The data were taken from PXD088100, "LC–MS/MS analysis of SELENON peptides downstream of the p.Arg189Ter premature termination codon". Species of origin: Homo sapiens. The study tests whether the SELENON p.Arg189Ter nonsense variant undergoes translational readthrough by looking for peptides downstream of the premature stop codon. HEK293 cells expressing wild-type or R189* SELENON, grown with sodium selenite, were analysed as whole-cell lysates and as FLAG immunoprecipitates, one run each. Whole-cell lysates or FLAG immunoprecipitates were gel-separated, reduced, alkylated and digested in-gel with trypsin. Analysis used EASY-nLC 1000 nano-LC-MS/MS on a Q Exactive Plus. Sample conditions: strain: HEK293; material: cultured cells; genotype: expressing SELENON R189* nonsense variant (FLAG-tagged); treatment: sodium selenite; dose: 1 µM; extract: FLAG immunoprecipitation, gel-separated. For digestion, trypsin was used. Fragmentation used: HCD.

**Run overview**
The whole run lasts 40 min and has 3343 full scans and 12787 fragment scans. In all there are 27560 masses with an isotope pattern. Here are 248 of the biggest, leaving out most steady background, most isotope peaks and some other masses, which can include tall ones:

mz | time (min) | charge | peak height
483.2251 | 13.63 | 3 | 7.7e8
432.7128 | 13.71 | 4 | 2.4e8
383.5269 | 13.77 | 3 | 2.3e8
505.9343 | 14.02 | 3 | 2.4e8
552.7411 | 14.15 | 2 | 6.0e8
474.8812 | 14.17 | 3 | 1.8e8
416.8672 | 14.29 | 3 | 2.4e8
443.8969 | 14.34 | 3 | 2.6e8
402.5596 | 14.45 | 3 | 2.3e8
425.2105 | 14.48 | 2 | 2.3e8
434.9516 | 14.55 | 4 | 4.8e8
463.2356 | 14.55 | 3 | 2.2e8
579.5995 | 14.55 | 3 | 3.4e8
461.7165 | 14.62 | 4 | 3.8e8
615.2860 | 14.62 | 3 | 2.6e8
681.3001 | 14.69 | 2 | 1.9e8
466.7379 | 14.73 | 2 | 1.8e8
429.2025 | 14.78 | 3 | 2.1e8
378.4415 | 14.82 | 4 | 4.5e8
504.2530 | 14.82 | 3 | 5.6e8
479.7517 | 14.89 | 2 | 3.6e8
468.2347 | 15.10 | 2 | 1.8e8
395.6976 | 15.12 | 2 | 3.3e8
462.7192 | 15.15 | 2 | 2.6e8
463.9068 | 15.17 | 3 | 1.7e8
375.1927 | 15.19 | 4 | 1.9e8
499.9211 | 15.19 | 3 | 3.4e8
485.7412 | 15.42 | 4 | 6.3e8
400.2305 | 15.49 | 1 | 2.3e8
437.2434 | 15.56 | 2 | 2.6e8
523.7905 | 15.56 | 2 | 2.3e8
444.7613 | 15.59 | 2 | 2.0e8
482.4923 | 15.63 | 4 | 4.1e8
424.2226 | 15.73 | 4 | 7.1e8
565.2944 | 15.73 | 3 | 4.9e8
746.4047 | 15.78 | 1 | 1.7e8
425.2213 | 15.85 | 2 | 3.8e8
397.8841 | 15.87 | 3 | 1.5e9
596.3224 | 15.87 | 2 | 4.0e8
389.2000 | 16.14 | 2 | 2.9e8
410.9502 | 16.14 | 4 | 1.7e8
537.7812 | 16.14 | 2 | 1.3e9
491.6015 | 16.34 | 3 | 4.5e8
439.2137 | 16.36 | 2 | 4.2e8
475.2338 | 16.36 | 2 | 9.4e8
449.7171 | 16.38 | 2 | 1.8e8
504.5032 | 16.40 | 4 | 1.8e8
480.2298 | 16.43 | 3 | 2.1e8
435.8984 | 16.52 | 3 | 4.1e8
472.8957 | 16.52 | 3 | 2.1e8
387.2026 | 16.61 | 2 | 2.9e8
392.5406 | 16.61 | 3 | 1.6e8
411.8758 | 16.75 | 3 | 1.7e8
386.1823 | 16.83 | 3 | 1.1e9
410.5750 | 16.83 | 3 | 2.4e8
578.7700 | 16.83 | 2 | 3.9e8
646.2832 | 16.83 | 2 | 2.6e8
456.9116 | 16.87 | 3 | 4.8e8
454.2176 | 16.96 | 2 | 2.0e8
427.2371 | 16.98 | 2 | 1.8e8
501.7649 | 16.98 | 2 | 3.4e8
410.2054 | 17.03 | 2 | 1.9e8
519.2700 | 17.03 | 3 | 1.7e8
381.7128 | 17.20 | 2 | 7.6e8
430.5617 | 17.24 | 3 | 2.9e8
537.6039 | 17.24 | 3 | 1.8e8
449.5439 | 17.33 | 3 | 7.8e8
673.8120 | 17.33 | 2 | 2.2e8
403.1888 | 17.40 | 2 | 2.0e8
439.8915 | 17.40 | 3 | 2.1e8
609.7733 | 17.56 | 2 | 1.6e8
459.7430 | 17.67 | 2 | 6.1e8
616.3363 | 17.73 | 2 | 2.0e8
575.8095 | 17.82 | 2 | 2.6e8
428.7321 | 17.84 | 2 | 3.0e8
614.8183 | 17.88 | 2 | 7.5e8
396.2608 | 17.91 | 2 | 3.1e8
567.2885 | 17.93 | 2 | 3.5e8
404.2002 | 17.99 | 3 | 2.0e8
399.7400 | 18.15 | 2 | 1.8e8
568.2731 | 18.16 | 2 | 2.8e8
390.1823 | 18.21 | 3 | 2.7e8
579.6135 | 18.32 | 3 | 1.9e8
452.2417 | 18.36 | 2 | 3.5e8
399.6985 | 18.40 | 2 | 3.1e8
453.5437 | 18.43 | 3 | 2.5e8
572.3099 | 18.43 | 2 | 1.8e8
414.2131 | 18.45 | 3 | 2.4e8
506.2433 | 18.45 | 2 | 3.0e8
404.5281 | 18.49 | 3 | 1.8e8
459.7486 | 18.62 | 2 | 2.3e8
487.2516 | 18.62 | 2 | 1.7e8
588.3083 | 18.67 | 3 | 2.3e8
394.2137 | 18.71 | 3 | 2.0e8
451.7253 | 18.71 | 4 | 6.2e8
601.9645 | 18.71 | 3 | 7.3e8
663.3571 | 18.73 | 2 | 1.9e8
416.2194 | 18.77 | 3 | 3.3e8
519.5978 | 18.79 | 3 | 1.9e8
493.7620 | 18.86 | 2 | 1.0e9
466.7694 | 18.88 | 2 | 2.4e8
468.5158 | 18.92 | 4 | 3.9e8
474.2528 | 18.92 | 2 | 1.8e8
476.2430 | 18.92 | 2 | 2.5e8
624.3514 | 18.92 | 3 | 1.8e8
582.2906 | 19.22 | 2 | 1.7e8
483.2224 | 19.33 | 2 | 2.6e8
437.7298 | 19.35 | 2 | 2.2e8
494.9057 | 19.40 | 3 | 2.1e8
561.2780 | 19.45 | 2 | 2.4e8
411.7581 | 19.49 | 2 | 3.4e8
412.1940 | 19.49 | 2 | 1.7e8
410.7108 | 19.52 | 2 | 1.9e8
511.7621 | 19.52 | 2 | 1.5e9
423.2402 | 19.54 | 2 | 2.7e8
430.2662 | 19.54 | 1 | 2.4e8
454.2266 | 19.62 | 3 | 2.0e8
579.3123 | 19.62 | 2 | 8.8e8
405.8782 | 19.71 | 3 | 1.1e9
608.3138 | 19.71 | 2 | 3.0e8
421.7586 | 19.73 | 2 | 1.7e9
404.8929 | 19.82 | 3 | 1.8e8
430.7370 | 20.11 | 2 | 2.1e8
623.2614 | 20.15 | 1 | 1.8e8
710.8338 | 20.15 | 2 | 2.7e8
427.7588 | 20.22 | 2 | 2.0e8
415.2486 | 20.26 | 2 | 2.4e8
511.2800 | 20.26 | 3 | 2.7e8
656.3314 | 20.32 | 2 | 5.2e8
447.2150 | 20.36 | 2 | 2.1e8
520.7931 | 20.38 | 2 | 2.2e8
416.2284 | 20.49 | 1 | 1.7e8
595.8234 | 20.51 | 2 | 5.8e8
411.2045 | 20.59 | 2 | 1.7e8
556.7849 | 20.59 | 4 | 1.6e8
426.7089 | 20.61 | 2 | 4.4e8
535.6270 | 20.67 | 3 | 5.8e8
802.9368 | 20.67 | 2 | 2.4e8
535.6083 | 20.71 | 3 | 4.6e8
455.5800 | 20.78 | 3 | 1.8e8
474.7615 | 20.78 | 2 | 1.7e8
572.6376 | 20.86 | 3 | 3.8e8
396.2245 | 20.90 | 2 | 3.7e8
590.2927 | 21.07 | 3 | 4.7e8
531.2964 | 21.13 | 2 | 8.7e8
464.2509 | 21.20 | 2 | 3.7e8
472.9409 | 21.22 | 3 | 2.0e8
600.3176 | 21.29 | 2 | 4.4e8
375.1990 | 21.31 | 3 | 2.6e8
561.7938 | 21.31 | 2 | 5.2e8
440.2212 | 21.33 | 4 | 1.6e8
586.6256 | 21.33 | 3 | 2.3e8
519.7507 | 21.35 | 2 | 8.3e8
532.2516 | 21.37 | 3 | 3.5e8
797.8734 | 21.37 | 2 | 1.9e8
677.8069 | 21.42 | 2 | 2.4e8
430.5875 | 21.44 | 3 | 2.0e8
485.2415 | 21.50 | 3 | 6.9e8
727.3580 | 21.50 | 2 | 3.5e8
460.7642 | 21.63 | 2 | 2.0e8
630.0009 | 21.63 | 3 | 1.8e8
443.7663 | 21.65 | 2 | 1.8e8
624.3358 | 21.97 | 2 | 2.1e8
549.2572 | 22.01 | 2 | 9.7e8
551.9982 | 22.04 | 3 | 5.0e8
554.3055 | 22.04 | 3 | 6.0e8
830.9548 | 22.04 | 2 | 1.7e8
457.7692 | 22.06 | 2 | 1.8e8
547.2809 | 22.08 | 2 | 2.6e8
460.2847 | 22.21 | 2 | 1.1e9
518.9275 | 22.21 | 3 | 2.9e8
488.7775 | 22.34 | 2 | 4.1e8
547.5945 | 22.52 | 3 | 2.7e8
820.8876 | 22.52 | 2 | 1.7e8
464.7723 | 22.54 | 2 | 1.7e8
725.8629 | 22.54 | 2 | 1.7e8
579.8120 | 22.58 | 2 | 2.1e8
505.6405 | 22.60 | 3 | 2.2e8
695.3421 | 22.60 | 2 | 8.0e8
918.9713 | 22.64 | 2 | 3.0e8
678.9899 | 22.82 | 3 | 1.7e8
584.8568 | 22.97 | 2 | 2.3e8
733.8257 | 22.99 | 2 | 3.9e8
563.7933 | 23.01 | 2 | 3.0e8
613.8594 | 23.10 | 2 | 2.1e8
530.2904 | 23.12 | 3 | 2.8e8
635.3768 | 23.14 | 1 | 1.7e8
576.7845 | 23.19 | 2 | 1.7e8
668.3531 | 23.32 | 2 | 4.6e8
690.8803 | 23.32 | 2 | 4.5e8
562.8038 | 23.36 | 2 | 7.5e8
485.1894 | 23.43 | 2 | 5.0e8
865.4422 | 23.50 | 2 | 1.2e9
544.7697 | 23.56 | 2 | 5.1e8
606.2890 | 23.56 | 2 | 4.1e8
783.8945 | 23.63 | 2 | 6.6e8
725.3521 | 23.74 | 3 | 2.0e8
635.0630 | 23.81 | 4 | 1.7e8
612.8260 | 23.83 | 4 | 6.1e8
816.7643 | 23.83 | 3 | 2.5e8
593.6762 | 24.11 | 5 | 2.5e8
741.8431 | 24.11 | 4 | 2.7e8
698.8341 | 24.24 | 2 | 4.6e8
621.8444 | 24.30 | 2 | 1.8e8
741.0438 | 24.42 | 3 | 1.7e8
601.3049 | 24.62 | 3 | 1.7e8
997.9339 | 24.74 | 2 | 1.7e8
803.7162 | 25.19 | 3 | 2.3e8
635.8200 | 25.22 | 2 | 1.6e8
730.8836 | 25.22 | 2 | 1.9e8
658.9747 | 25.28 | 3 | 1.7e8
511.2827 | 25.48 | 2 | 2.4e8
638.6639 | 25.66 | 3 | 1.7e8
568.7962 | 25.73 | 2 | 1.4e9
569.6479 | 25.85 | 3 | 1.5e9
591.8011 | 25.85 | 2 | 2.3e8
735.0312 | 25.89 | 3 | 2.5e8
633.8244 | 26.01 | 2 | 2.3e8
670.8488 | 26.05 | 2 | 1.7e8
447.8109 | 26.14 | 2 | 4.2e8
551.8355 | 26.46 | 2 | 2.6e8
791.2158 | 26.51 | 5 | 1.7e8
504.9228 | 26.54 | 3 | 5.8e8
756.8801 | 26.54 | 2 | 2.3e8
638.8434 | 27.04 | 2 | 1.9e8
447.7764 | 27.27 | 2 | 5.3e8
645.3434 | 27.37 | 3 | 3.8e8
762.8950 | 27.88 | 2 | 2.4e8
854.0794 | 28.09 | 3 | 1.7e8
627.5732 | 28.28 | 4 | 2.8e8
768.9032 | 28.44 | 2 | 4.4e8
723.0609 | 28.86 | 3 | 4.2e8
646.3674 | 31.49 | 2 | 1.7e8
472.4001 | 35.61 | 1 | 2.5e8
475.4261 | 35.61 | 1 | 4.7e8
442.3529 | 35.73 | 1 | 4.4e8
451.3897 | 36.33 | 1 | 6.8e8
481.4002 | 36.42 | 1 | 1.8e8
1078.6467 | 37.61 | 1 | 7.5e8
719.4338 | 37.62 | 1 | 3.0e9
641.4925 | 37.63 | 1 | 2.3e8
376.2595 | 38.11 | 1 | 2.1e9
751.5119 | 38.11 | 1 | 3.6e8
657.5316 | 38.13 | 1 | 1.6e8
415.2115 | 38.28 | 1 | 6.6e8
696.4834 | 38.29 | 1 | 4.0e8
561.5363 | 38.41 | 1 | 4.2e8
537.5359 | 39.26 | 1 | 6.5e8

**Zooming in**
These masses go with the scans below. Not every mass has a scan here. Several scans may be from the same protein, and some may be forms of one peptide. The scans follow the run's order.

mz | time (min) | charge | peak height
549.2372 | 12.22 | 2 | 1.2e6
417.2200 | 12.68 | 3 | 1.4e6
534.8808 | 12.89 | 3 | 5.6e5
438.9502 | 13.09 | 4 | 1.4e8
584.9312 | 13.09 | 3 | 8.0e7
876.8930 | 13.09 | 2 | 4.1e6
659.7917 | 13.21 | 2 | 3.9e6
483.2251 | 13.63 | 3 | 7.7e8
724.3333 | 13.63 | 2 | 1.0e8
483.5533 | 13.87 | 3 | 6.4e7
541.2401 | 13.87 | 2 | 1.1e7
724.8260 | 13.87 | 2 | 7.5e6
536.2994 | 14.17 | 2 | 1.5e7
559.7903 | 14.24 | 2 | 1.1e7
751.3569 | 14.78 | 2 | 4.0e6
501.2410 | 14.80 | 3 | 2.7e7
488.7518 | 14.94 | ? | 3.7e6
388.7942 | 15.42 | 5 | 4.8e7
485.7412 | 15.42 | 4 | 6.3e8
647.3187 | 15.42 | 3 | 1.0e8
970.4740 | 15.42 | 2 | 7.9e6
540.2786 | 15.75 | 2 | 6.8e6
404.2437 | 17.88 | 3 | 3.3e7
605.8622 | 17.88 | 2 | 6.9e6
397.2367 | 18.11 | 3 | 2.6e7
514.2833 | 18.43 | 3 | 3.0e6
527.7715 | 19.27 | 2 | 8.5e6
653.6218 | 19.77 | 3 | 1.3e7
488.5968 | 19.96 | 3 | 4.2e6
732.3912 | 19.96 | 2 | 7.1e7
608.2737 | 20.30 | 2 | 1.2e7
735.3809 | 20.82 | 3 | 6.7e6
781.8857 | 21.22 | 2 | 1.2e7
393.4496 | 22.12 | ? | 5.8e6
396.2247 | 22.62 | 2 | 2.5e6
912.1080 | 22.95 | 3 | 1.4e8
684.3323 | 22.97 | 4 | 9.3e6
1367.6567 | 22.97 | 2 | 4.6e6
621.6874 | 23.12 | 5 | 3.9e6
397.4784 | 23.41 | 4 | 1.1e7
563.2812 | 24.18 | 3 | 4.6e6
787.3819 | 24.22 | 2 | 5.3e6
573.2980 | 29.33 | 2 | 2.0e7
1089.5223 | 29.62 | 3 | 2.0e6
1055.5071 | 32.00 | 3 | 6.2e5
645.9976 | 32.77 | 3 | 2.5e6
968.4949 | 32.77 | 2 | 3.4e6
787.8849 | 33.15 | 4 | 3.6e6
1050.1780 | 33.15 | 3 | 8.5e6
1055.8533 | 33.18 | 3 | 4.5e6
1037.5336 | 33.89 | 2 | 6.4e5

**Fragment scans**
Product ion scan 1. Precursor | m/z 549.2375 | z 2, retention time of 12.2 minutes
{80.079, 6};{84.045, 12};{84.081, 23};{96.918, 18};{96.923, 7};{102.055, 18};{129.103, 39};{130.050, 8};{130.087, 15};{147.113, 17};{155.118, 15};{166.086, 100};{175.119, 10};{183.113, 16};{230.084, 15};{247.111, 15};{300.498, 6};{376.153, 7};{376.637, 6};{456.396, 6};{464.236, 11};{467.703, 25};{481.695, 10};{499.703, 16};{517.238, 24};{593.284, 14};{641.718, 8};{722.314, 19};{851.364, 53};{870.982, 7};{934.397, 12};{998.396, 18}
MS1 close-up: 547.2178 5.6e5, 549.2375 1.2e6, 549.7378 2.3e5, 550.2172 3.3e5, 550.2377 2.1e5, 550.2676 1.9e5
What each peak is: immonium E-H2O = 84.045, immonium K-NH3 = 84.081, immonium E = 102.055, y1-H2O = 129.103, y1-NH3 = 130.087, y1 = 147.113, b2-CH4SO = 183.113, b2 = 247.111, b3 = 376.153, y4 = 464.236, y8-CH4SO²⁺ = 467.703, y8²⁺ = 499.703, parent-CH4SO²⁺ = 517.238, y5 = 593.284, y6 = 722.314, y7 = 851.364, y8-CH4SO = 934.397, y8 = 998.396
Top hit: VM(ox)EEESTEK
Assignment confidence: 0.99

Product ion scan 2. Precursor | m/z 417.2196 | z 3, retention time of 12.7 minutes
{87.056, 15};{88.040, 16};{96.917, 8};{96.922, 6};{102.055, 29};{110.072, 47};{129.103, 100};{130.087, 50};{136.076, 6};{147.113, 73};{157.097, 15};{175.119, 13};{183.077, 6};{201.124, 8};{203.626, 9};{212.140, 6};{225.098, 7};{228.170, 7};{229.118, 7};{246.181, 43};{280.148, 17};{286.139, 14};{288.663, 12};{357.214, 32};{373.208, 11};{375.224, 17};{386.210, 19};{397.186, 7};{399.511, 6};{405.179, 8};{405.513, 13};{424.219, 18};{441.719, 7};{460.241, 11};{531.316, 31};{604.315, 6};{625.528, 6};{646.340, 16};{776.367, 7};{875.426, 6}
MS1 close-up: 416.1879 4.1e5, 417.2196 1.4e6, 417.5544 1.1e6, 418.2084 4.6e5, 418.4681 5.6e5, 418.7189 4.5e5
What each peak is: immonium D = 88.040, immonium E = 102.055, b2²⁺ = 129.103, y1-NH3 = 130.087, y1 = 147.113, GV internal = 157.097, VE-CO internal = 201.124, y2-H2O = 228.170, VE internal = 229.118, y2 = 246.181, GVE internal = 286.139, y3-H2O = 357.214, y3 = 375.224, KM(ox)E internal = 405.179, y5 = 531.316, b5 = 604.315, y6 = 646.340, b7 = 776.367, b8 = 875.426
Top hit: KKM(ox)EADGVEVK
Assignment confidence: 0.99

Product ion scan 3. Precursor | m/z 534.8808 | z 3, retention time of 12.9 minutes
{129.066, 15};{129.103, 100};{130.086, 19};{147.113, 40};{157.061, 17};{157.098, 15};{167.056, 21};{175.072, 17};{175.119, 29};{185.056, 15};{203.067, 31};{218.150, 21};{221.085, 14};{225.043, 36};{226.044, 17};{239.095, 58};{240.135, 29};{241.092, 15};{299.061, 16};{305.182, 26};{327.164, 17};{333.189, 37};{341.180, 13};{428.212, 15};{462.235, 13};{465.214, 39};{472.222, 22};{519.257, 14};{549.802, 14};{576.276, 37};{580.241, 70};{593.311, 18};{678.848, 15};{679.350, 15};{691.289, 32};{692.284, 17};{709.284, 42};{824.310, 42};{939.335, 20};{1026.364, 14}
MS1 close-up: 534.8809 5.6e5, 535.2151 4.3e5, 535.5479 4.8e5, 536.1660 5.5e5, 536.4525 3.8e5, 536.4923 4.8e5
What each peak is: y1-H2O = 129.103, y1-NH3 = 130.086, y1 = 147.113, y2 = 218.150, b2-H2O = 240.135, y3 = 305.182, b3-H2O = 341.180, y4 = 465.214, b4-H2O = 472.222, y5 = 580.241, y6 = 709.284, y7 = 824.310, y8 = 939.335, y9 = 1026.364
Top hit: EKTMSSDDEDC(cam)SAK
Assignment confidence: 0.99

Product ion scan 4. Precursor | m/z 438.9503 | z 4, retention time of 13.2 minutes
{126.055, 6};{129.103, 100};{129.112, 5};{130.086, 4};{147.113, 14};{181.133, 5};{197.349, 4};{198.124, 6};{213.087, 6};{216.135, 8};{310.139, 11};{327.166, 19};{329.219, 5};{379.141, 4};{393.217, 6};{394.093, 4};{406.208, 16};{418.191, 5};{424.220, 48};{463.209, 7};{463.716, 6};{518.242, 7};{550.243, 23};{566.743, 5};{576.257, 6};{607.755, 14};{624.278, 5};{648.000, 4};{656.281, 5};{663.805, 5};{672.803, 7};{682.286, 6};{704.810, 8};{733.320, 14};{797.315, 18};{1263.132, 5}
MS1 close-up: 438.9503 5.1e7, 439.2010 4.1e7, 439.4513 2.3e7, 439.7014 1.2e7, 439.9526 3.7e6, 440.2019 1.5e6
What each peak is: y1-H2O = 129.103, y1-NH3 = 130.086, y1 = 147.113, SK-H2O internal = 198.124, PD internal = 213.087, SK internal = 216.135, PPD internal = 310.139, b3-H2O = 327.166, y3-CH4SO = 329.219, y3 = 393.217, DSSK internal = 418.191, b4-H2O = 424.220, y7²⁺ = 463.209, y9-CH4SO²⁺ = 518.242, y9²⁺ = 550.243, y10²⁺ = 607.755, y11²⁺ = 656.281, y5 = 682.286, y12²⁺ = 704.810, y6-CH4SO = 733.320, y6 = 797.315
Top hit: ESKPPDSSKDEC(cam)M(ox)VK
Assignment confidence: 0.99

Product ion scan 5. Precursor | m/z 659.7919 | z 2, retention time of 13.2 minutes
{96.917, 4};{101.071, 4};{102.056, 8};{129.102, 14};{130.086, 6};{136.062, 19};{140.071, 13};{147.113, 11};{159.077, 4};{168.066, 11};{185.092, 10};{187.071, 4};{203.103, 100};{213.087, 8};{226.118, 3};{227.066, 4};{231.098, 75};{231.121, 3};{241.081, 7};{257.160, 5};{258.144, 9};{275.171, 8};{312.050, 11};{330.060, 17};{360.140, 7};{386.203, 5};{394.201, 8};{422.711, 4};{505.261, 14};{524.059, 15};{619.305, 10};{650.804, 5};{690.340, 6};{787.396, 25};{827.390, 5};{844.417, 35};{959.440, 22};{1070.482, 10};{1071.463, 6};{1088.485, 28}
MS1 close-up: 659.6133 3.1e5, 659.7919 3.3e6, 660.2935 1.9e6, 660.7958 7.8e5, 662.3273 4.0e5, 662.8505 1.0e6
What each peak is: immonium Q = 101.071, immonium E = 102.056, y1-H2O = 129.102, y1-NH3 = 130.086, y1 = 147.113, a2 = 203.103, b2-H2O = 213.087, GPA internal = 226.118, b2 = 231.098, y2-H2O = 257.160, y2-NH3 = 258.144, y2 = 275.171, b3 = 360.140, y3-H2O = 386.203, y7²⁺ = 394.201, y8²⁺ = 422.711, y4 = 505.261, y5 = 619.305, y6 = 690.340, y7 = 787.396, y8-NH3 = 827.390, y8 = 844.417, y9 = 959.440, y10-H2O = 1070.482, y10-NH3 = 1071.463, y10 = 1088.485
Top hit: TEEDGPANTEQK
Assignment confidence: 0.99

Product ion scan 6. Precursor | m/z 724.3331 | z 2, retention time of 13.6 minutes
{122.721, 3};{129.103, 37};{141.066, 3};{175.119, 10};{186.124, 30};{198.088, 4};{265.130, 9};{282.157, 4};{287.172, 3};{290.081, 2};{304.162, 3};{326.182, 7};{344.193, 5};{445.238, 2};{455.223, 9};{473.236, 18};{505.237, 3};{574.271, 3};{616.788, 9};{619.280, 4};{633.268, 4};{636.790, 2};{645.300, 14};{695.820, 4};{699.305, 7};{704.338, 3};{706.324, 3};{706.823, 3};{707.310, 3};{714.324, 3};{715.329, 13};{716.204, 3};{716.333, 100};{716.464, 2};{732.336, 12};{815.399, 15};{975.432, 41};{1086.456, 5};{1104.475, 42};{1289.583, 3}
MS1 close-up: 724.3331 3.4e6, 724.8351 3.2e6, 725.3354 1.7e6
What each peak is: b2-H2O = 141.066, y1 = 175.119, GK internal = 186.124, b3-H2O = 198.088, TGK internal = 287.172, EC(cam) internal = 290.081, y2 = 304.162, b4-H2O = 326.182, b4 = 344.193, a5 = 445.238, b5-H2O = 455.223, b5 = 473.236, y4 = 505.237, y10²⁺ = 616.788, y5 = 619.280, b6 = 633.268, y11-NH3²⁺ = 636.790, y11²⁺ = 645.300, y12²⁺ = 695.820, y6-NH3 = 699.305, a7 = 704.338, b7-H2O = 714.324, parent-H2O²⁺ = 715.329, y6 = 716.333, b7 = 732.336, y7 = 815.399, y8 = 975.432, y9-H2O = 1086.456, y9 = 1104.475, y11 = 1289.583
Top hit: GTGKEC(cam)VPNSNER
Assignment confidence: 0.99

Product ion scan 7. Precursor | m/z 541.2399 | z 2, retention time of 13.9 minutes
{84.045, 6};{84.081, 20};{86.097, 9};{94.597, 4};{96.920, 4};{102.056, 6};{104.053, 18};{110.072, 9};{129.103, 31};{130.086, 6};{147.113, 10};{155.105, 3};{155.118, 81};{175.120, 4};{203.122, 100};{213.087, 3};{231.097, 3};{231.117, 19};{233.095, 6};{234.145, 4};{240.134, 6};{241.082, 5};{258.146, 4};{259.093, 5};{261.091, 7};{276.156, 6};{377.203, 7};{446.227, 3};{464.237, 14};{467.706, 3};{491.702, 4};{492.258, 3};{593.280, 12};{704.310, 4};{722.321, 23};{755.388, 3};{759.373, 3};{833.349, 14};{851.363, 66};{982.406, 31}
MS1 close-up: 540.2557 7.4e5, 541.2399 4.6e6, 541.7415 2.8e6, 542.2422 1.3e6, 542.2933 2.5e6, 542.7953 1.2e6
Compared with scan 1, the neutral mass is about 16.00 Da lighter. The peaks in common include that scan's y1, y4, y5, y6 and y7. Moved by the same mass, divided by the ion's charge: scan 1's b2 to 231.117, y8 to 982.406, y8²⁺ to 491.702.
What each peak is: immonium E-H2O = 84.045, immonium K-NH3 = 84.081, immonium E = 102.056, immonium M = 104.053, y1-H2O = 129.103, y1-NH3 = 130.086, y1 = 147.113, a2 = 203.122, TE-H2O internal = 213.087, TE internal = 231.097, b2 = 231.117, ME-CO internal = 233.095, EE-H2O internal = 241.082, y2-H2O = 258.146, EE internal = 259.093, ME internal = 261.091, y2 = 276.156, y3 = 377.203, y4-H2O = 446.227, y4 = 464.237, y8²⁺ = 491.702, y5 = 593.280, y6-H2O = 704.310, y6 = 722.321, y7-H2O = 833.349, y7 = 851.363, y8 = 982.406
Top hit: VMEEESTEK
Assignment confidence: 0.99

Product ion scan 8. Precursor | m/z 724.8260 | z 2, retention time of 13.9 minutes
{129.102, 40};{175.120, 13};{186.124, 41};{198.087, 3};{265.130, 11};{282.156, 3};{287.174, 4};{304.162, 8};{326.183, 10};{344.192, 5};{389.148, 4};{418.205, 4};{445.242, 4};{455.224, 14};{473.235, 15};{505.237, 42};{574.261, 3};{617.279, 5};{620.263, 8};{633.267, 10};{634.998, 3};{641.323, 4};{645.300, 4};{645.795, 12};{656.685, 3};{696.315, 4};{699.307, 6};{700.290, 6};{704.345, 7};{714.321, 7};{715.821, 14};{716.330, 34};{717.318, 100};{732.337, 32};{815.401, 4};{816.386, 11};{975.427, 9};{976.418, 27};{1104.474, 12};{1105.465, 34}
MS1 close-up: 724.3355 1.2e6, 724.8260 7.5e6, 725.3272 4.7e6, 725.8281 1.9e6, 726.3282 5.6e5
Against scan 6, the neutral mass is about 0.99 Da heavier. Recurring here: scan 6's b4, b5, b6, b7, y1, y2 and y4. Shifted by that mass: that scan's y5 to 620.263, y6 to 717.318, y7 to 816.386, y8 to 976.418, y9 to 1105.465.
What each peak is: y1 = 175.120, GK internal = 186.124, b3-H2O = 198.087, TGK internal = 287.174, y2 = 304.162, b4-H2O = 326.183, b4 = 344.192, EC(cam)V internal = 389.148, y3 = 418.205, a5 = 445.242, b5-H2O = 455.224, b5 = 473.235, y4 = 505.237, y10²⁺ = 617.279, y5 = 620.263, b6 = 633.267, y11²⁺ = 645.795, y12²⁺ = 696.315, y6-H2O = 699.307, y6-NH3 = 700.290, a7 = 704.345, b7-H2O = 714.321, parent-H2O²⁺ = 715.821, y6 = 717.318, b7 = 732.337, y7 = 816.386, y8 = 976.418, y9 = 1105.465
Top hit: GTGKEC(cam)VPN(deam)SNER
Assignment confidence: 0.99

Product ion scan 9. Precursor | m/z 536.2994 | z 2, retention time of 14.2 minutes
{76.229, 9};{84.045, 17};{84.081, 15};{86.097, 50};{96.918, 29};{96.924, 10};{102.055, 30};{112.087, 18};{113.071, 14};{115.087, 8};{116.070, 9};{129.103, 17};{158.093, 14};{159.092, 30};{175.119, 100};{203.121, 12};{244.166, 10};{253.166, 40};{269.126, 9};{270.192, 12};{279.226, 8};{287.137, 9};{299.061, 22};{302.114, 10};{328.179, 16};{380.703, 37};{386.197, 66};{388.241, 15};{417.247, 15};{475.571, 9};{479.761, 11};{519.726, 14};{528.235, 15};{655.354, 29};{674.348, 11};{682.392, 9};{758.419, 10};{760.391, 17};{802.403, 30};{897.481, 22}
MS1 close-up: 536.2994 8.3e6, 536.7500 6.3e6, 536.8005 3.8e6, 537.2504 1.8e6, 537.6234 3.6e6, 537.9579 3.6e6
What each peak is: immonium E-H2O = 84.045, immonium L/I = 86.097, immonium E = 102.055, immonium R-NH3 = 112.087, y1-NH3 = 158.093, y1 = 175.119, b2-NH3 = 253.166, b2 = 270.192, y2-NH3 = 287.137, b5²⁺ = 328.179, y3 = 417.247, y7²⁺ = 479.761, b5 = 655.354, y5 = 674.348, y6 = 802.403, b7 = 897.481
Top hit: LRQQEIER
Assignment confidence: 0.99

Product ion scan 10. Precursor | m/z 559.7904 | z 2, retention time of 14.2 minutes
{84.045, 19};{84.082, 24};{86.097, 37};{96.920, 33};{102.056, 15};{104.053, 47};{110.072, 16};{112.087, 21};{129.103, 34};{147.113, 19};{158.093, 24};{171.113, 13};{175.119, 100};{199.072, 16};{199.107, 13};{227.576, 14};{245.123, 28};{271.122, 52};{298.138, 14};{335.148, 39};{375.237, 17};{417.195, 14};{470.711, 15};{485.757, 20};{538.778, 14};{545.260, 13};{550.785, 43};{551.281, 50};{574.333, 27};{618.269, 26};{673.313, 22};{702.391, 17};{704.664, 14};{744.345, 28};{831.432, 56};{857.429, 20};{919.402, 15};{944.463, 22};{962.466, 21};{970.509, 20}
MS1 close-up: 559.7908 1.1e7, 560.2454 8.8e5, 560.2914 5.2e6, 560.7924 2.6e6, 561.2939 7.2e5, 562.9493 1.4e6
What each peak is: immonium E-H2O = 84.045, immonium L/I = 86.097, immonium E = 102.056, immonium M = 104.053, immonium R-NH3 = 112.087, y1-NH3 = 158.093, y1 = 175.119, y2-NH3 = 245.123, b2-NH3 = 271.122, y3 = 375.237, b3 = 417.195, y8-NH3²⁺ = 485.757, b4 = 545.260, parent-H2O²⁺ = 550.785, parent-NH3²⁺ = 551.281, y5 = 574.333, b5 = 673.313, y6 = 702.391, b6 = 744.345, y7 = 831.432, b7 = 857.429, b8 = 944.463, y8-NH3 = 970.509
Top hit: MREQQALSR
Assignment confidence: 0.99

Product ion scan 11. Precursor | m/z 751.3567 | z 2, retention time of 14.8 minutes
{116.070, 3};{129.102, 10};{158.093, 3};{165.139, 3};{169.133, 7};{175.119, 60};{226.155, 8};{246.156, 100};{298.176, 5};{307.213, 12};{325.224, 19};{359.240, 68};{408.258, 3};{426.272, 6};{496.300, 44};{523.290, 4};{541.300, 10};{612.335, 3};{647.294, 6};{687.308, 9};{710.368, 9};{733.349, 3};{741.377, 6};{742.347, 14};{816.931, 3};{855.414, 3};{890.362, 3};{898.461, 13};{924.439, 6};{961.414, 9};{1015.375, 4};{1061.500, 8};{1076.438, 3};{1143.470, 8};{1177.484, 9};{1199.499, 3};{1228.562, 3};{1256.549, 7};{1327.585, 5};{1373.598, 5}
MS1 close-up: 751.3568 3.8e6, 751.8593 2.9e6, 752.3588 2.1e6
What each peak is: y1-NH3 = 158.093, y1 = 175.119, b2 = 226.155, y2 = 246.156, PVT internal = 298.176, b3-H2O = 307.213, b3 = 325.224, y3 = 359.240, b4-H2O = 408.258, b4 = 426.272, y4 = 496.300, b5-H2O = 523.290, b5 = 541.300, b6 = 612.335, y5 = 647.294, y12²⁺ = 687.308, b7 = 741.377, parent-H2O²⁺ = 742.347, b8 = 855.414, y7 = 890.362, y8 = 961.414, y9 = 1076.438, b10 = 1143.470, y10 = 1177.484, a11 = 1228.562, b11 = 1256.549, b12 = 1327.585, y12 = 1373.598
Top hit: KPVTDAENC(triox)HLAR
Assignment confidence: 0.90

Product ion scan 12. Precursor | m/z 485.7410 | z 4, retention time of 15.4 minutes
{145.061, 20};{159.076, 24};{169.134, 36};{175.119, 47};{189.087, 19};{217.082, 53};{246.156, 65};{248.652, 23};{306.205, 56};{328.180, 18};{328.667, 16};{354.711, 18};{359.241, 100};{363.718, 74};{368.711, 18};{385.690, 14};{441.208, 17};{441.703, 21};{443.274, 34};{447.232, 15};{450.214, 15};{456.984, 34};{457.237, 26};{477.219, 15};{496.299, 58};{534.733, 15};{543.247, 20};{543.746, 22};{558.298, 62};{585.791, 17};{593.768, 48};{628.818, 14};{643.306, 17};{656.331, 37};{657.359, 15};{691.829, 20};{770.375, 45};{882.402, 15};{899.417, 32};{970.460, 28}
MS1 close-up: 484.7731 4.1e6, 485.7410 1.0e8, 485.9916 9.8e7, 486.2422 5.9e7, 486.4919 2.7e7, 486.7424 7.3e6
Compared with scan 11, this peptide measures about 438.24 Da heavier. The peaks in common include scan 11's y1, y2, y3 and y4.
What each peak is: a2 = 145.061, GT internal = 159.076, y1 = 175.119, TD-CO internal = 189.087, TD internal = 217.082, y2 = 246.156, y4²⁺ = 248.652, b6²⁺ = 328.180, y5²⁺ = 328.667, y3 = 359.241, b7-H2O²⁺ = 368.711, y6²⁺ = 385.690, y7-H2O²⁺ = 441.208, y7-NH3²⁺ = 441.703, GTRK internal = 443.274, y7²⁺ = 450.214, y16⁴⁺ = 456.984, y16⁴⁺ iso1 = 457.237, y8-NH3²⁺ = 477.219, y4 = 496.299, y9-NH3²⁺ = 534.733, y9²⁺ = 543.247, y9²⁺ iso1 = 543.746, b5 = 558.298, b11²⁺ = 585.791, y10²⁺ = 593.768, y11²⁺ = 643.306, y5 = 656.331, y12²⁺ = 691.829, y6 = 770.375, y7 = 899.417, y8 = 970.460
Top hit: DGTRKPVTDAENC(cam)HLAR
Assignment confidence: 0.99

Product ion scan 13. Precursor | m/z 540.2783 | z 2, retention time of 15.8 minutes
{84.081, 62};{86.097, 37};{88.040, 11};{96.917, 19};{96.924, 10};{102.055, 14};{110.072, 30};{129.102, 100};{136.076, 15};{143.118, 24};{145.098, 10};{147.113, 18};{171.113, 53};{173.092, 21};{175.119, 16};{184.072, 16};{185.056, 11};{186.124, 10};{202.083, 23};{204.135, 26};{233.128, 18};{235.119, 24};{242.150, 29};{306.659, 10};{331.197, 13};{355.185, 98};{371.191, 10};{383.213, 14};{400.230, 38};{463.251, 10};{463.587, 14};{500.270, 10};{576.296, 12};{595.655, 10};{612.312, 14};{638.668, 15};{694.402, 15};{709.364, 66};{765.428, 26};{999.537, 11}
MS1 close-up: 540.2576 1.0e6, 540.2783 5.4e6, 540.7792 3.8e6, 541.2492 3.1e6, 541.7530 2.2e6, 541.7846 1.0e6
What each peak is: immonium D = 88.040, immonium E = 102.055, a2 = 143.118, b2 = 171.113, y1 = 175.119, b3 = 242.150, y6²⁺ = 306.659, y7²⁺ = 355.185, b4 = 371.191, y4 = 400.230, y6 = 612.312, y7 = 709.364
Top hit: VAAEPPDGPAR
Assignment confidence: 0.99

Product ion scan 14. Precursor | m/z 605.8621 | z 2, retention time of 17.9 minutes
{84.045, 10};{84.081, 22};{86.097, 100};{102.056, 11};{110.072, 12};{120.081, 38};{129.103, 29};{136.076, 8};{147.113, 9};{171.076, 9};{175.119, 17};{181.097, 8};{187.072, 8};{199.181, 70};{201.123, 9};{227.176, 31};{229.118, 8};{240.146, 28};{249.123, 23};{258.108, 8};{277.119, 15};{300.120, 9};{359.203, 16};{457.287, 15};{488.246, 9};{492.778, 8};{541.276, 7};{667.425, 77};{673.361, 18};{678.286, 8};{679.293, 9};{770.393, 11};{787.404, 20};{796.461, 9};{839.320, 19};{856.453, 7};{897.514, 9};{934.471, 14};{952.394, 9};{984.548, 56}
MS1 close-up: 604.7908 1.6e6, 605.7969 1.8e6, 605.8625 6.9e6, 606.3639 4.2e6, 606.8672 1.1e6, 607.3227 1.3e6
What each peak is: immonium E-H2O = 84.045, immonium K-NH3 = 84.081, immonium L/I = 86.097, immonium E = 102.056, y1-H2O = 129.103, y1 = 147.113, a2 = 199.181, IS internal = 201.123, b2 = 227.176, y4 = 457.287, y9²⁺ = 492.778, y6 = 667.425, y7 = 796.461, y8 = 897.514, y9 = 984.548
Top hit: IISTEPLPGRK
Assignment confidence: 0.99
Apparently also in the isolation window: EFFNGKEPSR, 2+, precursor 605.80. Ions: y1 = 175.119, b2 = 277.119, y3 = 359.203, y4 = 488.246, y6 = 673.361, y7 = 787.404, y8 = 934.471

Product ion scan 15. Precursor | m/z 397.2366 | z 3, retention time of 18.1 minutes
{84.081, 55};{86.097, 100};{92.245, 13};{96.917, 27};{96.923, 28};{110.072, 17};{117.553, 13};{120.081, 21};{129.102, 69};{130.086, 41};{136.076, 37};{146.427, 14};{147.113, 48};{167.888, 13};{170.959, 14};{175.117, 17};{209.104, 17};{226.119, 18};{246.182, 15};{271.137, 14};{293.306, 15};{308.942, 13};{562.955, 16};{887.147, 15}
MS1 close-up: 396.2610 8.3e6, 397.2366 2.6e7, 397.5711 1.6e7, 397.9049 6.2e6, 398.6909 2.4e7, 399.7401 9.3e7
What each peak is: nothing assigned
Top hit: unidentified

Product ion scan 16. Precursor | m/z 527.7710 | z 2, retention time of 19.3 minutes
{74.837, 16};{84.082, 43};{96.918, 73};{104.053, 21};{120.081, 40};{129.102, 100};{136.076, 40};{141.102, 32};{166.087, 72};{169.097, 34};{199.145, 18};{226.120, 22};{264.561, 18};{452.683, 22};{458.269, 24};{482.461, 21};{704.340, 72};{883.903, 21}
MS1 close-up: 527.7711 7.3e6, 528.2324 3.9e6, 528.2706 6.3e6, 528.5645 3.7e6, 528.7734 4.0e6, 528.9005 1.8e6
What each peak is: immonium K-NH3 = 84.082, immonium M = 104.053, immonium F = 120.081, y1 = 166.087, b4 = 458.269, b6 = 704.340
Top hit: RTLSMDKGF
Assignment confidence: 0.90

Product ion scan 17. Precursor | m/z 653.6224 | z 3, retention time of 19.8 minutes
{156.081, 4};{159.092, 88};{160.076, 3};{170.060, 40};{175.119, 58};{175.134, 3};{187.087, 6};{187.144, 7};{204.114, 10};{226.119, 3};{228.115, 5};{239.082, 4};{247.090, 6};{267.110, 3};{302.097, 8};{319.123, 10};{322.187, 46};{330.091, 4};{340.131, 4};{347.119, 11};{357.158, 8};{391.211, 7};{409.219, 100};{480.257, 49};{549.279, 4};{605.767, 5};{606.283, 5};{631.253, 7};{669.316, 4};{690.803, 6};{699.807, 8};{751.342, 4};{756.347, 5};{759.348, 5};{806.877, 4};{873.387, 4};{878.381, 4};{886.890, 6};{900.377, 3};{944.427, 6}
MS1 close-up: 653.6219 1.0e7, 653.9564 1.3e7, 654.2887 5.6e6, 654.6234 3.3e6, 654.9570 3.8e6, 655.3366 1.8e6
What each peak is: immonium W = 159.092, y1 = 175.119, HE internal = 267.110, a2 = 319.123, y2 = 322.187, b2 = 347.119, y3-H2O = 391.211, y3 = 409.219, y4 = 480.257, y10²⁺ = 605.767, y5 = 631.253, y12-H2O²⁺ = 690.803, y12²⁺ = 699.807, y13²⁺ = 756.347, y6 = 759.348, y14²⁺ = 806.877, y7 = 873.387, y15-NH3²⁺ = 878.381, y15²⁺ = 886.890, y8 = 944.427
Top hit: WC(cam)TISTHEANKC(triox)ASFR
Assignment confidence: 0.90

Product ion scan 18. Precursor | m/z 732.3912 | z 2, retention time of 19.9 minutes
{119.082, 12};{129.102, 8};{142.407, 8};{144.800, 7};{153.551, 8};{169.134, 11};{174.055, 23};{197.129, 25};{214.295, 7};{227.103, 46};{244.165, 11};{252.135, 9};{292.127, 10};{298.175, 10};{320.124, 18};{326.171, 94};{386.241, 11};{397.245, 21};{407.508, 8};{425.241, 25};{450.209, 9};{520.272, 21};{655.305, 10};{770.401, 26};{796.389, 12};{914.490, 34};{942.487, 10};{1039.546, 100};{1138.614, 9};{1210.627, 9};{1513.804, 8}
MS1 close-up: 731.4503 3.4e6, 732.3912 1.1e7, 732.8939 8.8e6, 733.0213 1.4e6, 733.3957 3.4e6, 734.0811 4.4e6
What each peak is: y1-H2O = 129.102, a2 = 169.134, b2 = 197.129, PE internal = 227.103, y2 = 244.165, a3 = 298.175, b3 = 326.171, y4 = 386.241, a4 = 397.245, b4 = 425.241, y11²⁺ = 520.272, y8 = 770.401, y10 = 942.487, y11 = 1039.546, y12 = 1138.614
Top hit: VPEVPTAPATDAAPK
Assignment confidence: 0.99

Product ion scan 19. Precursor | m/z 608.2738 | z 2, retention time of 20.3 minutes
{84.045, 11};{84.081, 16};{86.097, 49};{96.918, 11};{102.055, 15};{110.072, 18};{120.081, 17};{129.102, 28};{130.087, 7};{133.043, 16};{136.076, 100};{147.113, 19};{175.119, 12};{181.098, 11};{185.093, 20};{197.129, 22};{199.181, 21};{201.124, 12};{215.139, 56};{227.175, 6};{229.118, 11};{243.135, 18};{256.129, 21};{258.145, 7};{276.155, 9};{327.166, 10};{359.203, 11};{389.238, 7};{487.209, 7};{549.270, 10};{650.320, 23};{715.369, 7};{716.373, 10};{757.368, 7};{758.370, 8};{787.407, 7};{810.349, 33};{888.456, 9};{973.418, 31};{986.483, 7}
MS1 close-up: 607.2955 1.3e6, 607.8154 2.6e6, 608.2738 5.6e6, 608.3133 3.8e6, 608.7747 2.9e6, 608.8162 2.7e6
What each peak is: immonium E-H2O = 84.045, immonium K-NH3 = 84.081, immonium L/I = 86.097, a1 = 102.055, y1-H2O = 129.102, y1-NH3 = 130.087, immonium C(cam) = 133.043, immonium Y = 136.076, y1 = 147.113, a2 = 215.139, b2 = 243.135, y2-H2O = 258.145, y2 = 276.155, y3 = 389.238, y7²⁺ = 487.209, y4 = 549.270, y5 = 650.320, y6 = 810.349, y7 = 973.418
Top hit: ELYC(cam)TC(cam)LEK
Assignment confidence: 0.99

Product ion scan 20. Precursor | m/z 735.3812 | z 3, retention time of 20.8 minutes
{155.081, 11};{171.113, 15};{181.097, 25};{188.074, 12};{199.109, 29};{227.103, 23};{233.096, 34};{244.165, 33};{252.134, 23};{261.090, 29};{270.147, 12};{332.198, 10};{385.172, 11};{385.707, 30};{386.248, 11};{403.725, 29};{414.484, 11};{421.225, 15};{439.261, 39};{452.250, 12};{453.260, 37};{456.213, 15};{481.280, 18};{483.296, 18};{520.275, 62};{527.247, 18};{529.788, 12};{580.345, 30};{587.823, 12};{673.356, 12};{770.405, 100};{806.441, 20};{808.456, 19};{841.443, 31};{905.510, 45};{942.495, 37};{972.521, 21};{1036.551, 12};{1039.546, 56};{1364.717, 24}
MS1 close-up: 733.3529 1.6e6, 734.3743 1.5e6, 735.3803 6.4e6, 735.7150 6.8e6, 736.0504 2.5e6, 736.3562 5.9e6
Relative to scan 18, the neutral mass is about 740.35 Da heavier. Shared peaks include that scan's y2, y8, y10, y11 and y11²⁺.
What each peak is: PT-CO internal = 171.113, PT-H2O internal = 181.097, PT internal = 199.109, EP internal = 227.103, a2 = 233.096, y2 = 244.165, PTA-H2O internal = 252.134, b2 = 261.090, PTA internal = 270.147, PATD internal = 385.172, y8²⁺ = 385.707, y9²⁺ = 421.225, PATDA internal = 456.213, PPASK internal = 481.280, PASKV internal = 483.296, y11²⁺ = 520.275, PATDAA internal = 527.247, PPASKV internal = 580.345, y7 = 673.356, y8 = 770.405, y9 = 841.443, y10 = 942.495, y20²⁺ = 972.521, y11 = 1039.546, y14 = 1364.717
Top hit: MEPPASKVPEVPTAPATDAAPK
Assignment confidence: 0.90

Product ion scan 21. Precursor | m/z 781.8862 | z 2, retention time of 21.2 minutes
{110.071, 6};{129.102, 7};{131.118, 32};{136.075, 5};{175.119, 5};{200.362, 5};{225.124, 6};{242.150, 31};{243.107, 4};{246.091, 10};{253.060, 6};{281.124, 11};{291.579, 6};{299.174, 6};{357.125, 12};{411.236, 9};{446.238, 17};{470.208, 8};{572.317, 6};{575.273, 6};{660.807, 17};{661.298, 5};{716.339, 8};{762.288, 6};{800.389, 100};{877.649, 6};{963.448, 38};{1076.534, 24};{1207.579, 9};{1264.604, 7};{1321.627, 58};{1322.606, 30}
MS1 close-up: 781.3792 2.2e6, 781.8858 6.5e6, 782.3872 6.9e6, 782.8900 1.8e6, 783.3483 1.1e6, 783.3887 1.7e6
What each peak is: immonium H = 110.071, y1 = 175.119, b2-NH3 = 225.124, b2 = 242.150, b3 = 299.174, y13-H2O²⁺ = 716.339, y9-NH3 = 963.448, y11 = 1264.604, y12 = 1321.627
Top hit: LQGHFHC(cam)VGPASPR
Assignment confidence: 0.60
Alternatives: another sequence or form (confidence 0.40)

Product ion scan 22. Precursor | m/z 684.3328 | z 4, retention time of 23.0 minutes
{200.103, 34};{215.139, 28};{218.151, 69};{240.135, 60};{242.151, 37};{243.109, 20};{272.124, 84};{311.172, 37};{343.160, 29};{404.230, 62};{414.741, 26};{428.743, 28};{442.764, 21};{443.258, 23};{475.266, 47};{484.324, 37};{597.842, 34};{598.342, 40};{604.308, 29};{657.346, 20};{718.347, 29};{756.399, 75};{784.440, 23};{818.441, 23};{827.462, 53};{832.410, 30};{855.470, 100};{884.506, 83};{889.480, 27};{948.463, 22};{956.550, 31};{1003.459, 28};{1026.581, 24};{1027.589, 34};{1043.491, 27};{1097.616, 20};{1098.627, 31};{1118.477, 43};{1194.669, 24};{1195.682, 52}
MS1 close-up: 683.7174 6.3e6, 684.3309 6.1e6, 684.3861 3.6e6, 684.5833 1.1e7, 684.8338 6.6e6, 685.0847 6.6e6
What each peak is: y2 = 218.151, b3 = 272.124, b4 = 343.160, y3 = 404.230, y4 = 475.266, y5 = 604.308, y6 = 718.347, b8 = 832.410, y9 = 1003.459, y10 = 1118.477
Top hit: GDVAFVKDQTVIQNTDGNNNEAWAK
Assignment confidence: 0.90
Apparently also in the isolation window: KREEAAAVPAAAPDDLALLK, 3+, precursor 683.72. Ions: b7 = 756.399, b8 = 855.470, y8 = 884.506, y10 = 1026.581, y11 = 1097.616, y12 = 1194.669

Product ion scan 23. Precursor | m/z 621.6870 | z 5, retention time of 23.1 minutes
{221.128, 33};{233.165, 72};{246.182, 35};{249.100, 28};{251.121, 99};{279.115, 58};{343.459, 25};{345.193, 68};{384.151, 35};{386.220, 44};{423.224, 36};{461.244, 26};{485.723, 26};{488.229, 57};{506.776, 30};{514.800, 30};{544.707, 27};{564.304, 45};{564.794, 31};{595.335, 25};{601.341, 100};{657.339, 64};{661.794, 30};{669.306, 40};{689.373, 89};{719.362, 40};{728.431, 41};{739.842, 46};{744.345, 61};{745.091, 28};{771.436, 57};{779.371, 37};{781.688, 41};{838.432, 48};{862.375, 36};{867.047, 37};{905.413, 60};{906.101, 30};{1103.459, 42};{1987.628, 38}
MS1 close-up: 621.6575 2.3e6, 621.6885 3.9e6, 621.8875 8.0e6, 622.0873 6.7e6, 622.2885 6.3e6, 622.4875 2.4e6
What each peak is: nothing assigned
Top hit: not identified

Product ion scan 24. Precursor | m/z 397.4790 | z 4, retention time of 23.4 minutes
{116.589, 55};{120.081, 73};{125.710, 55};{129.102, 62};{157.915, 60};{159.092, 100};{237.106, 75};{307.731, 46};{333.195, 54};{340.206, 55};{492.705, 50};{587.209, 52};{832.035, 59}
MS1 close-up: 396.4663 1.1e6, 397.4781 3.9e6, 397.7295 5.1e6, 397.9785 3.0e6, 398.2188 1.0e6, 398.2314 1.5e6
What each peak is: b2²⁺ = 129.102, immonium W = 159.092, y2 = 333.195
Top hit: KKEAISDLQQLWK
Assignment confidence: 0.60
Alternatives: another sequence or form (confidence 0.40)

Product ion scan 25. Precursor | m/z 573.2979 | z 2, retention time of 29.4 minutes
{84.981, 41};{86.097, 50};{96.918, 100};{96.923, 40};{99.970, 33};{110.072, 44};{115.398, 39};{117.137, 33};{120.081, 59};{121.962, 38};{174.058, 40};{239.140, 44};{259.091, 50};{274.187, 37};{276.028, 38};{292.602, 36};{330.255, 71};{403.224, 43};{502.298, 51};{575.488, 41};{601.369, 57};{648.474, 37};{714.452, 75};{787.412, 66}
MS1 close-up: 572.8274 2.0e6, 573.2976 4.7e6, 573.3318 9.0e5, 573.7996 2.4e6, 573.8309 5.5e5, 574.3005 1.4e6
What each peak is: immonium L/I = 86.097, b1 = 174.058, y2 = 274.187, y4 = 502.298, y5 = 601.369, y6 = 714.452
Top hit: (ac)-MEELVVEVR
Assignment confidence: 0.99

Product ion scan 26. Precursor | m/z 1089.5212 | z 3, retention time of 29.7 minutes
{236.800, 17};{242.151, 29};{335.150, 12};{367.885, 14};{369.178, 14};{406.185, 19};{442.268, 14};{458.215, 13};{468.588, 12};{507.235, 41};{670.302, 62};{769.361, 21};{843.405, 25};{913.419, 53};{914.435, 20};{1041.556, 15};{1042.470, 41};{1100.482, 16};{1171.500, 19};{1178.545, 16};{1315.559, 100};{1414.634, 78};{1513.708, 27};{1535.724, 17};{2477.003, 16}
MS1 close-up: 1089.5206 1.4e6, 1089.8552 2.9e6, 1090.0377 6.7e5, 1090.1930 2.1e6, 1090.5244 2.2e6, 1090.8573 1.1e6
What each peak is: nothing assigned
Top hit: unidentified

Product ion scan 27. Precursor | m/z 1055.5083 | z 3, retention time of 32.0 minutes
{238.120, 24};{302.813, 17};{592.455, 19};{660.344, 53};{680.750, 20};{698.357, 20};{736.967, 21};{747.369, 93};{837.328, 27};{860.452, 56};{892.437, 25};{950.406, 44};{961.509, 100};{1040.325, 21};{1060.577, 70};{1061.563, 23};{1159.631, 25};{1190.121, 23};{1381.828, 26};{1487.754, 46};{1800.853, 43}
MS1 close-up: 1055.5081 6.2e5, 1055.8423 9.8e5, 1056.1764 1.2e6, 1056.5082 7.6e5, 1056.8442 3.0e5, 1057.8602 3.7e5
What each peak is: y6 = 660.344, y7 = 747.369, b8 = 837.328, y8 = 860.452, y17-NH3²⁺ = 892.437, b9 = 950.406, y9 = 961.509, y10 = 1060.577, y11 = 1159.631, y14 = 1487.754, y17 = 1800.853
Top hit: MGMEAVM(ox)ALLEATPDTPAC(cam)VVTLSGNQSVR
Assignment confidence: 0.40
Alternatives: MGM(ox)EAVMALLEATPDTPAC(cam)VVTLSGNQSVR (confidence 0.30); M(ox)GMEAVMALLEATPDTPAC(cam)VVTLSGNQSVR (confidence 0.20)
These differ only in where the modification sits.

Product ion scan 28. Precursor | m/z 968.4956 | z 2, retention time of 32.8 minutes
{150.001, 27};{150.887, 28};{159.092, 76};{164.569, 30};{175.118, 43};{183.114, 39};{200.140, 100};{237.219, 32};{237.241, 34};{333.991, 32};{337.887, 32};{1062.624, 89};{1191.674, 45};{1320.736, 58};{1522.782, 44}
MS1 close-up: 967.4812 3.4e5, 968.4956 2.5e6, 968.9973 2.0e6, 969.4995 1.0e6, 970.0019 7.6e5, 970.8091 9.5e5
What each peak is: immonium W = 159.092, y1 = 175.118, a2 = 200.140, y9 = 1062.624, y10 = 1191.674, y11 = 1320.736, y13 = 1522.782
Top hit: NIWDSEEYASVLQLLR
Assignment confidence: 0.90

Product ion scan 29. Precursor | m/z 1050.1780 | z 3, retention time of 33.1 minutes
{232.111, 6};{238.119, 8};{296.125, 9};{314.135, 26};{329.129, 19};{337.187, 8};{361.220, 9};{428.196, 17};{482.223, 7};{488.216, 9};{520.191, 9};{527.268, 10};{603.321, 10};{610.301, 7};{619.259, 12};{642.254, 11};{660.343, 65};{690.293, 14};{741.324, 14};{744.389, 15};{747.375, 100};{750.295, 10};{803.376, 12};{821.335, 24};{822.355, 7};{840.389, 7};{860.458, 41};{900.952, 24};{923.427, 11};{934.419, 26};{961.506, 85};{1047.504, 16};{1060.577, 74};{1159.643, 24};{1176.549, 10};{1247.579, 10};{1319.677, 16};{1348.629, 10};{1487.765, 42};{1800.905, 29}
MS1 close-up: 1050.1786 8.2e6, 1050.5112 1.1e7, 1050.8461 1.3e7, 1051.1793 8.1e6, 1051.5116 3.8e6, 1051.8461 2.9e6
What each peak is: TPD-H2O internal = 296.125, TPD internal = 314.135, PAC(cam) internal = 329.129, y3 = 361.220, PAC(cam)V internal = 428.196, PDTPA internal = 482.223, b5 = 520.191, PAC(cam)VV internal = 527.268, y5 = 603.321, b6 = 619.259, PDTPAC(cam) internal = 642.254, y6 = 660.343, y14²⁺ = 744.389, y7 = 747.375, b7 = 750.295, b8 = 821.335, y8 = 860.458, y17²⁺ = 900.952, b9 = 934.419, y9 = 961.506, b10 = 1047.504, y10 = 1060.577, y11 = 1159.643, b11 = 1176.549, b12 = 1247.579, y12 = 1319.677, b13 = 1348.629, y14 = 1487.765, y17 = 1800.905
Top hit: MGMEAVMALLEATPDTPAC(cam)VVTLSGNQSVR
Assignment confidence: 0.99

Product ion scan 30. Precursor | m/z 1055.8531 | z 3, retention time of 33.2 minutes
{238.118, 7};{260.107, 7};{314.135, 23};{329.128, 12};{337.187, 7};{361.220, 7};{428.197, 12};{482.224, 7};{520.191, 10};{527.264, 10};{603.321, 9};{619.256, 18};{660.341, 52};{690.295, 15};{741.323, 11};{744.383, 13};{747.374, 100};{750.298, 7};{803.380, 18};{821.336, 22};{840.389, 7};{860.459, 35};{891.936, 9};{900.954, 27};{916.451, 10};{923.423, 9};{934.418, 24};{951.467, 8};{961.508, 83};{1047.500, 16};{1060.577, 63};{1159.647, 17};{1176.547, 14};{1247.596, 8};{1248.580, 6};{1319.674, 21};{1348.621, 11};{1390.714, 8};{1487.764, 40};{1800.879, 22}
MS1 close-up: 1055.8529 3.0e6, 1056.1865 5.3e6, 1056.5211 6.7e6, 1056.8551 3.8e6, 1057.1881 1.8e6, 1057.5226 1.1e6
What each peak is: C(cam)V internal = 260.107, DTP internal = 314.135, PAC(cam) internal = 329.128, y3 = 361.220, PAC(cam)V internal = 428.197, b5 = 520.191, PAC(cam)VV internal = 527.264, y5 = 603.321, b6 = 619.256, y6 = 660.341, y14²⁺ = 744.383, y7 = 747.374, b7 = 750.298, b8 = 821.336, y8 = 860.459, b9 = 934.418, y9 = 961.508, b10 = 1047.500, y10 = 1060.577, y11 = 1159.647, b11 = 1176.547, b12 = 1247.596, y12 = 1319.674, b13 = 1348.621, y13 = 1390.714, y14 = 1487.764
Top hit: MGMEAVMALLEATP(ox)DTPAC(cam)VVTLSGNQSVR at M+1
Assignment confidence: 0.90

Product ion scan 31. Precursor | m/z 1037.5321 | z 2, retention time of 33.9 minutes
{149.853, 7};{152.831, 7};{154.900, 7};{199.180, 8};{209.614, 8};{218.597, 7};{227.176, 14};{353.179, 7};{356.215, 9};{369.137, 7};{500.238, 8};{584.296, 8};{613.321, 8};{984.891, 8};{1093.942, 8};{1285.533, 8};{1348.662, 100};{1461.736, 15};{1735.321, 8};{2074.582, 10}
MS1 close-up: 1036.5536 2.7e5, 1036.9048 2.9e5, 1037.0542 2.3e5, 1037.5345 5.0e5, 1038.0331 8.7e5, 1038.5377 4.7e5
What each peak is: a2 = 199.180, b2 = 227.176, b3 = 356.215, LEEQ internal = 500.238, b5 = 613.321, y12 = 1348.662, y13 = 1461.736
Top hit: LLEEQLPEMMTELLASAR
Assignment confidence: 0.60
Alternatives: another sequence or form (confidence 0.40)

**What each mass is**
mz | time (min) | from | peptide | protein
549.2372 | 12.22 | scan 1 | VM(ox)EEESTEK | LARP7
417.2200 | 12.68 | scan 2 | KKM(ox)EADGVEVK | IK
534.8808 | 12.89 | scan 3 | EKTMSSDDEDC(cam)SAK | INTS10
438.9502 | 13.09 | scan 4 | ESKPPDSSKDEC(cam)M(ox)VK | TF of Bos taurus, a contaminant
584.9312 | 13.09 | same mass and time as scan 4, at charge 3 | ESKPPDSSKDEC(cam)M(ox)VK | TF of Bos taurus, a contaminant
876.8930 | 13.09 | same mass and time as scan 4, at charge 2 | ESKPPDSSKDEC(cam)M(ox)VK | TF of Bos taurus, a contaminant
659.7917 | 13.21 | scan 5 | TEEDGPANTEQK | ZSCAN18
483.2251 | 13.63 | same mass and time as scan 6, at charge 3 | GTGKEC(cam)VPNSNER | TF of Bos taurus, a contaminant
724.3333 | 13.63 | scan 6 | GTGKEC(cam)VPNSNER | TF of Bos taurus, a contaminant
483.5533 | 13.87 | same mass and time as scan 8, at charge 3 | GTGKEC(cam)VPN(deam)SNER | TF of Bos taurus, a contaminant
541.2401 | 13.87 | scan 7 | VMEEESTEK | LARP7
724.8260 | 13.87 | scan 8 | GTGKEC(cam)VPN(deam)SNER | TF of Bos taurus, a contaminant
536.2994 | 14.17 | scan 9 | LRQQEIER | IK
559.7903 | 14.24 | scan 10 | MREQQALSR | COLGALT1
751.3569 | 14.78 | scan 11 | KPVTDAENC(triox)HLAR | TF of Bos taurus, a contaminant
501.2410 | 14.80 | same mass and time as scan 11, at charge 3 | KPVTDAENC(triox)HLAR | TF of Bos taurus, a contaminant
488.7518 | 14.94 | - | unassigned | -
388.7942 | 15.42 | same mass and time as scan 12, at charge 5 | DGTRKPVTDAENC(cam)HLAR | TF of Bos taurus, a contaminant
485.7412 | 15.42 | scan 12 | DGTRKPVTDAENC(cam)HLAR | TF of Bos taurus, a contaminant
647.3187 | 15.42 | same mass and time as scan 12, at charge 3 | DGTRKPVTDAENC(cam)HLAR | TF of Bos taurus, a contaminant
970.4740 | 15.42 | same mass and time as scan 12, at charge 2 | DGTRKPVTDAENC(cam)HLAR | TF of Bos taurus, a contaminant
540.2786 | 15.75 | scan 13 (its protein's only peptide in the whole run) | VAAEPPDGPAR | DONSON (rests on one peptide)
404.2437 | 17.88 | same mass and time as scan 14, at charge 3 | IISTEPLPGRK | LARP7
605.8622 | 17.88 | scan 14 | IISTEPLPGRK | LARP7
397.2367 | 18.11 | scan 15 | unassigned | -
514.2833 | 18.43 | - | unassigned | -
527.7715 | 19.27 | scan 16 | RTLSMDKGF | PFKL
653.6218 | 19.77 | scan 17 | WC(cam)TISTHEANKC(triox)ASFR | TF of Bos taurus, a contaminant
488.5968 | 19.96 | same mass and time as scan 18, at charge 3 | VPEVPTAPATDAAPK | SEPTIN9
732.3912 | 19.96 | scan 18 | VPEVPTAPATDAAPK | SEPTIN9
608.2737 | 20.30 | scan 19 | ELYC(cam)TC(cam)LEK | ORC3
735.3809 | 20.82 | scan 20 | MEPPASKVPEVPTAPATDAAPK | SEPTIN9
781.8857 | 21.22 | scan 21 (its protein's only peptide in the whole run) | LQGHFHC(cam)VGPASPR (uncertain) | RPGRIP1, if the peptide is right (rests on one peptide)
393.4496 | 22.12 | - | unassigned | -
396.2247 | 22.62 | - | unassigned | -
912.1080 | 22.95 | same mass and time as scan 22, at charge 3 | GDVAFVKDQTVIQNTDGNNNEAWAK | TF of Bos taurus, a contaminant
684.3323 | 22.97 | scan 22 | GDVAFVKDQTVIQNTDGNNNEAWAK | TF of Bos taurus, a contaminant
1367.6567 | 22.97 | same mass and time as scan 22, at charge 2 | GDVAFVKDQTVIQNTDGNNNEAWAK | TF of Bos taurus, a contaminant
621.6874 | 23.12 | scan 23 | unassigned | -
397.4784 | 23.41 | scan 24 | KKEAISDLQQLWK (uncertain) | SRP72, if the peptide is right
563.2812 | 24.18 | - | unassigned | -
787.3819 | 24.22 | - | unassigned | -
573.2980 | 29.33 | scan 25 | (ac)-MEELVVEVR | FMR1
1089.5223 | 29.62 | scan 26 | unassigned | -
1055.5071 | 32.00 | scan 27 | MGMEAVM(ox)ALLEATPDTPAC(cam)VVTLSGNQSVR (site uncertain) | PFKL
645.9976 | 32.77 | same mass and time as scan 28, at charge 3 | NIWDSEEYASVLQLLR | ORC3
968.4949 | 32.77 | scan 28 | NIWDSEEYASVLQLLR | ORC3
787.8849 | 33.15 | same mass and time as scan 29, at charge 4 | MGMEAVMALLEATPDTPAC(cam)VVTLSGNQSVR | PFKL
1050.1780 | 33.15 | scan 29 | MGMEAVMALLEATPDTPAC(cam)VVTLSGNQSVR | PFKL
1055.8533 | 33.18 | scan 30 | MGMEAVMALLEATP(ox)DTPAC(cam)VVTLSGNQSVR at M+1 | PFKL
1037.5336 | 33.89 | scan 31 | LLEEQLPEMMTELLASAR (uncertain) | CTIF, if the peptide is right

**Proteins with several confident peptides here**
- Scans 1, 7 and 14: 2 peptides of La-related protein 7 (LARP7, Q4G0J3). These scans cover residues 11-19 and 459-469 of its 582 residues.
- Scans 2 and 9: 2 peptides of Protein Red (IK, Q13123). These scans cover residues 84-91 and 543-553 of its 557 residues.
- Scans 4, 6, 8, 11, 12, 17 and 22: 6 peptides of Serotransferrin (TF, Q29443, Bos taurus), a common contaminant. These scans cover residues 27-42, 351-365, 527-539, 554-578 and 591-607 of its 704 residues.
- Scans 16, 27, 29 and 30: 2 peptides of ATP-dependent 6-phosphofructokinase, liver type (PFKL, P17858). These scans cover residues 316-345 and 772-780 of its 780 residues.
- Scans 18 and 20: 2 peptides of Septin-9 (SEPTIN9, Q9UHD8). These scans cover residues 165-186 of its 586 residues.
- Scans 19 and 28: 2 peptides of Origin recognition complex subunit 3 (ORC3, Q9UBD5). These scans cover residues 437-461 of its 711 residues.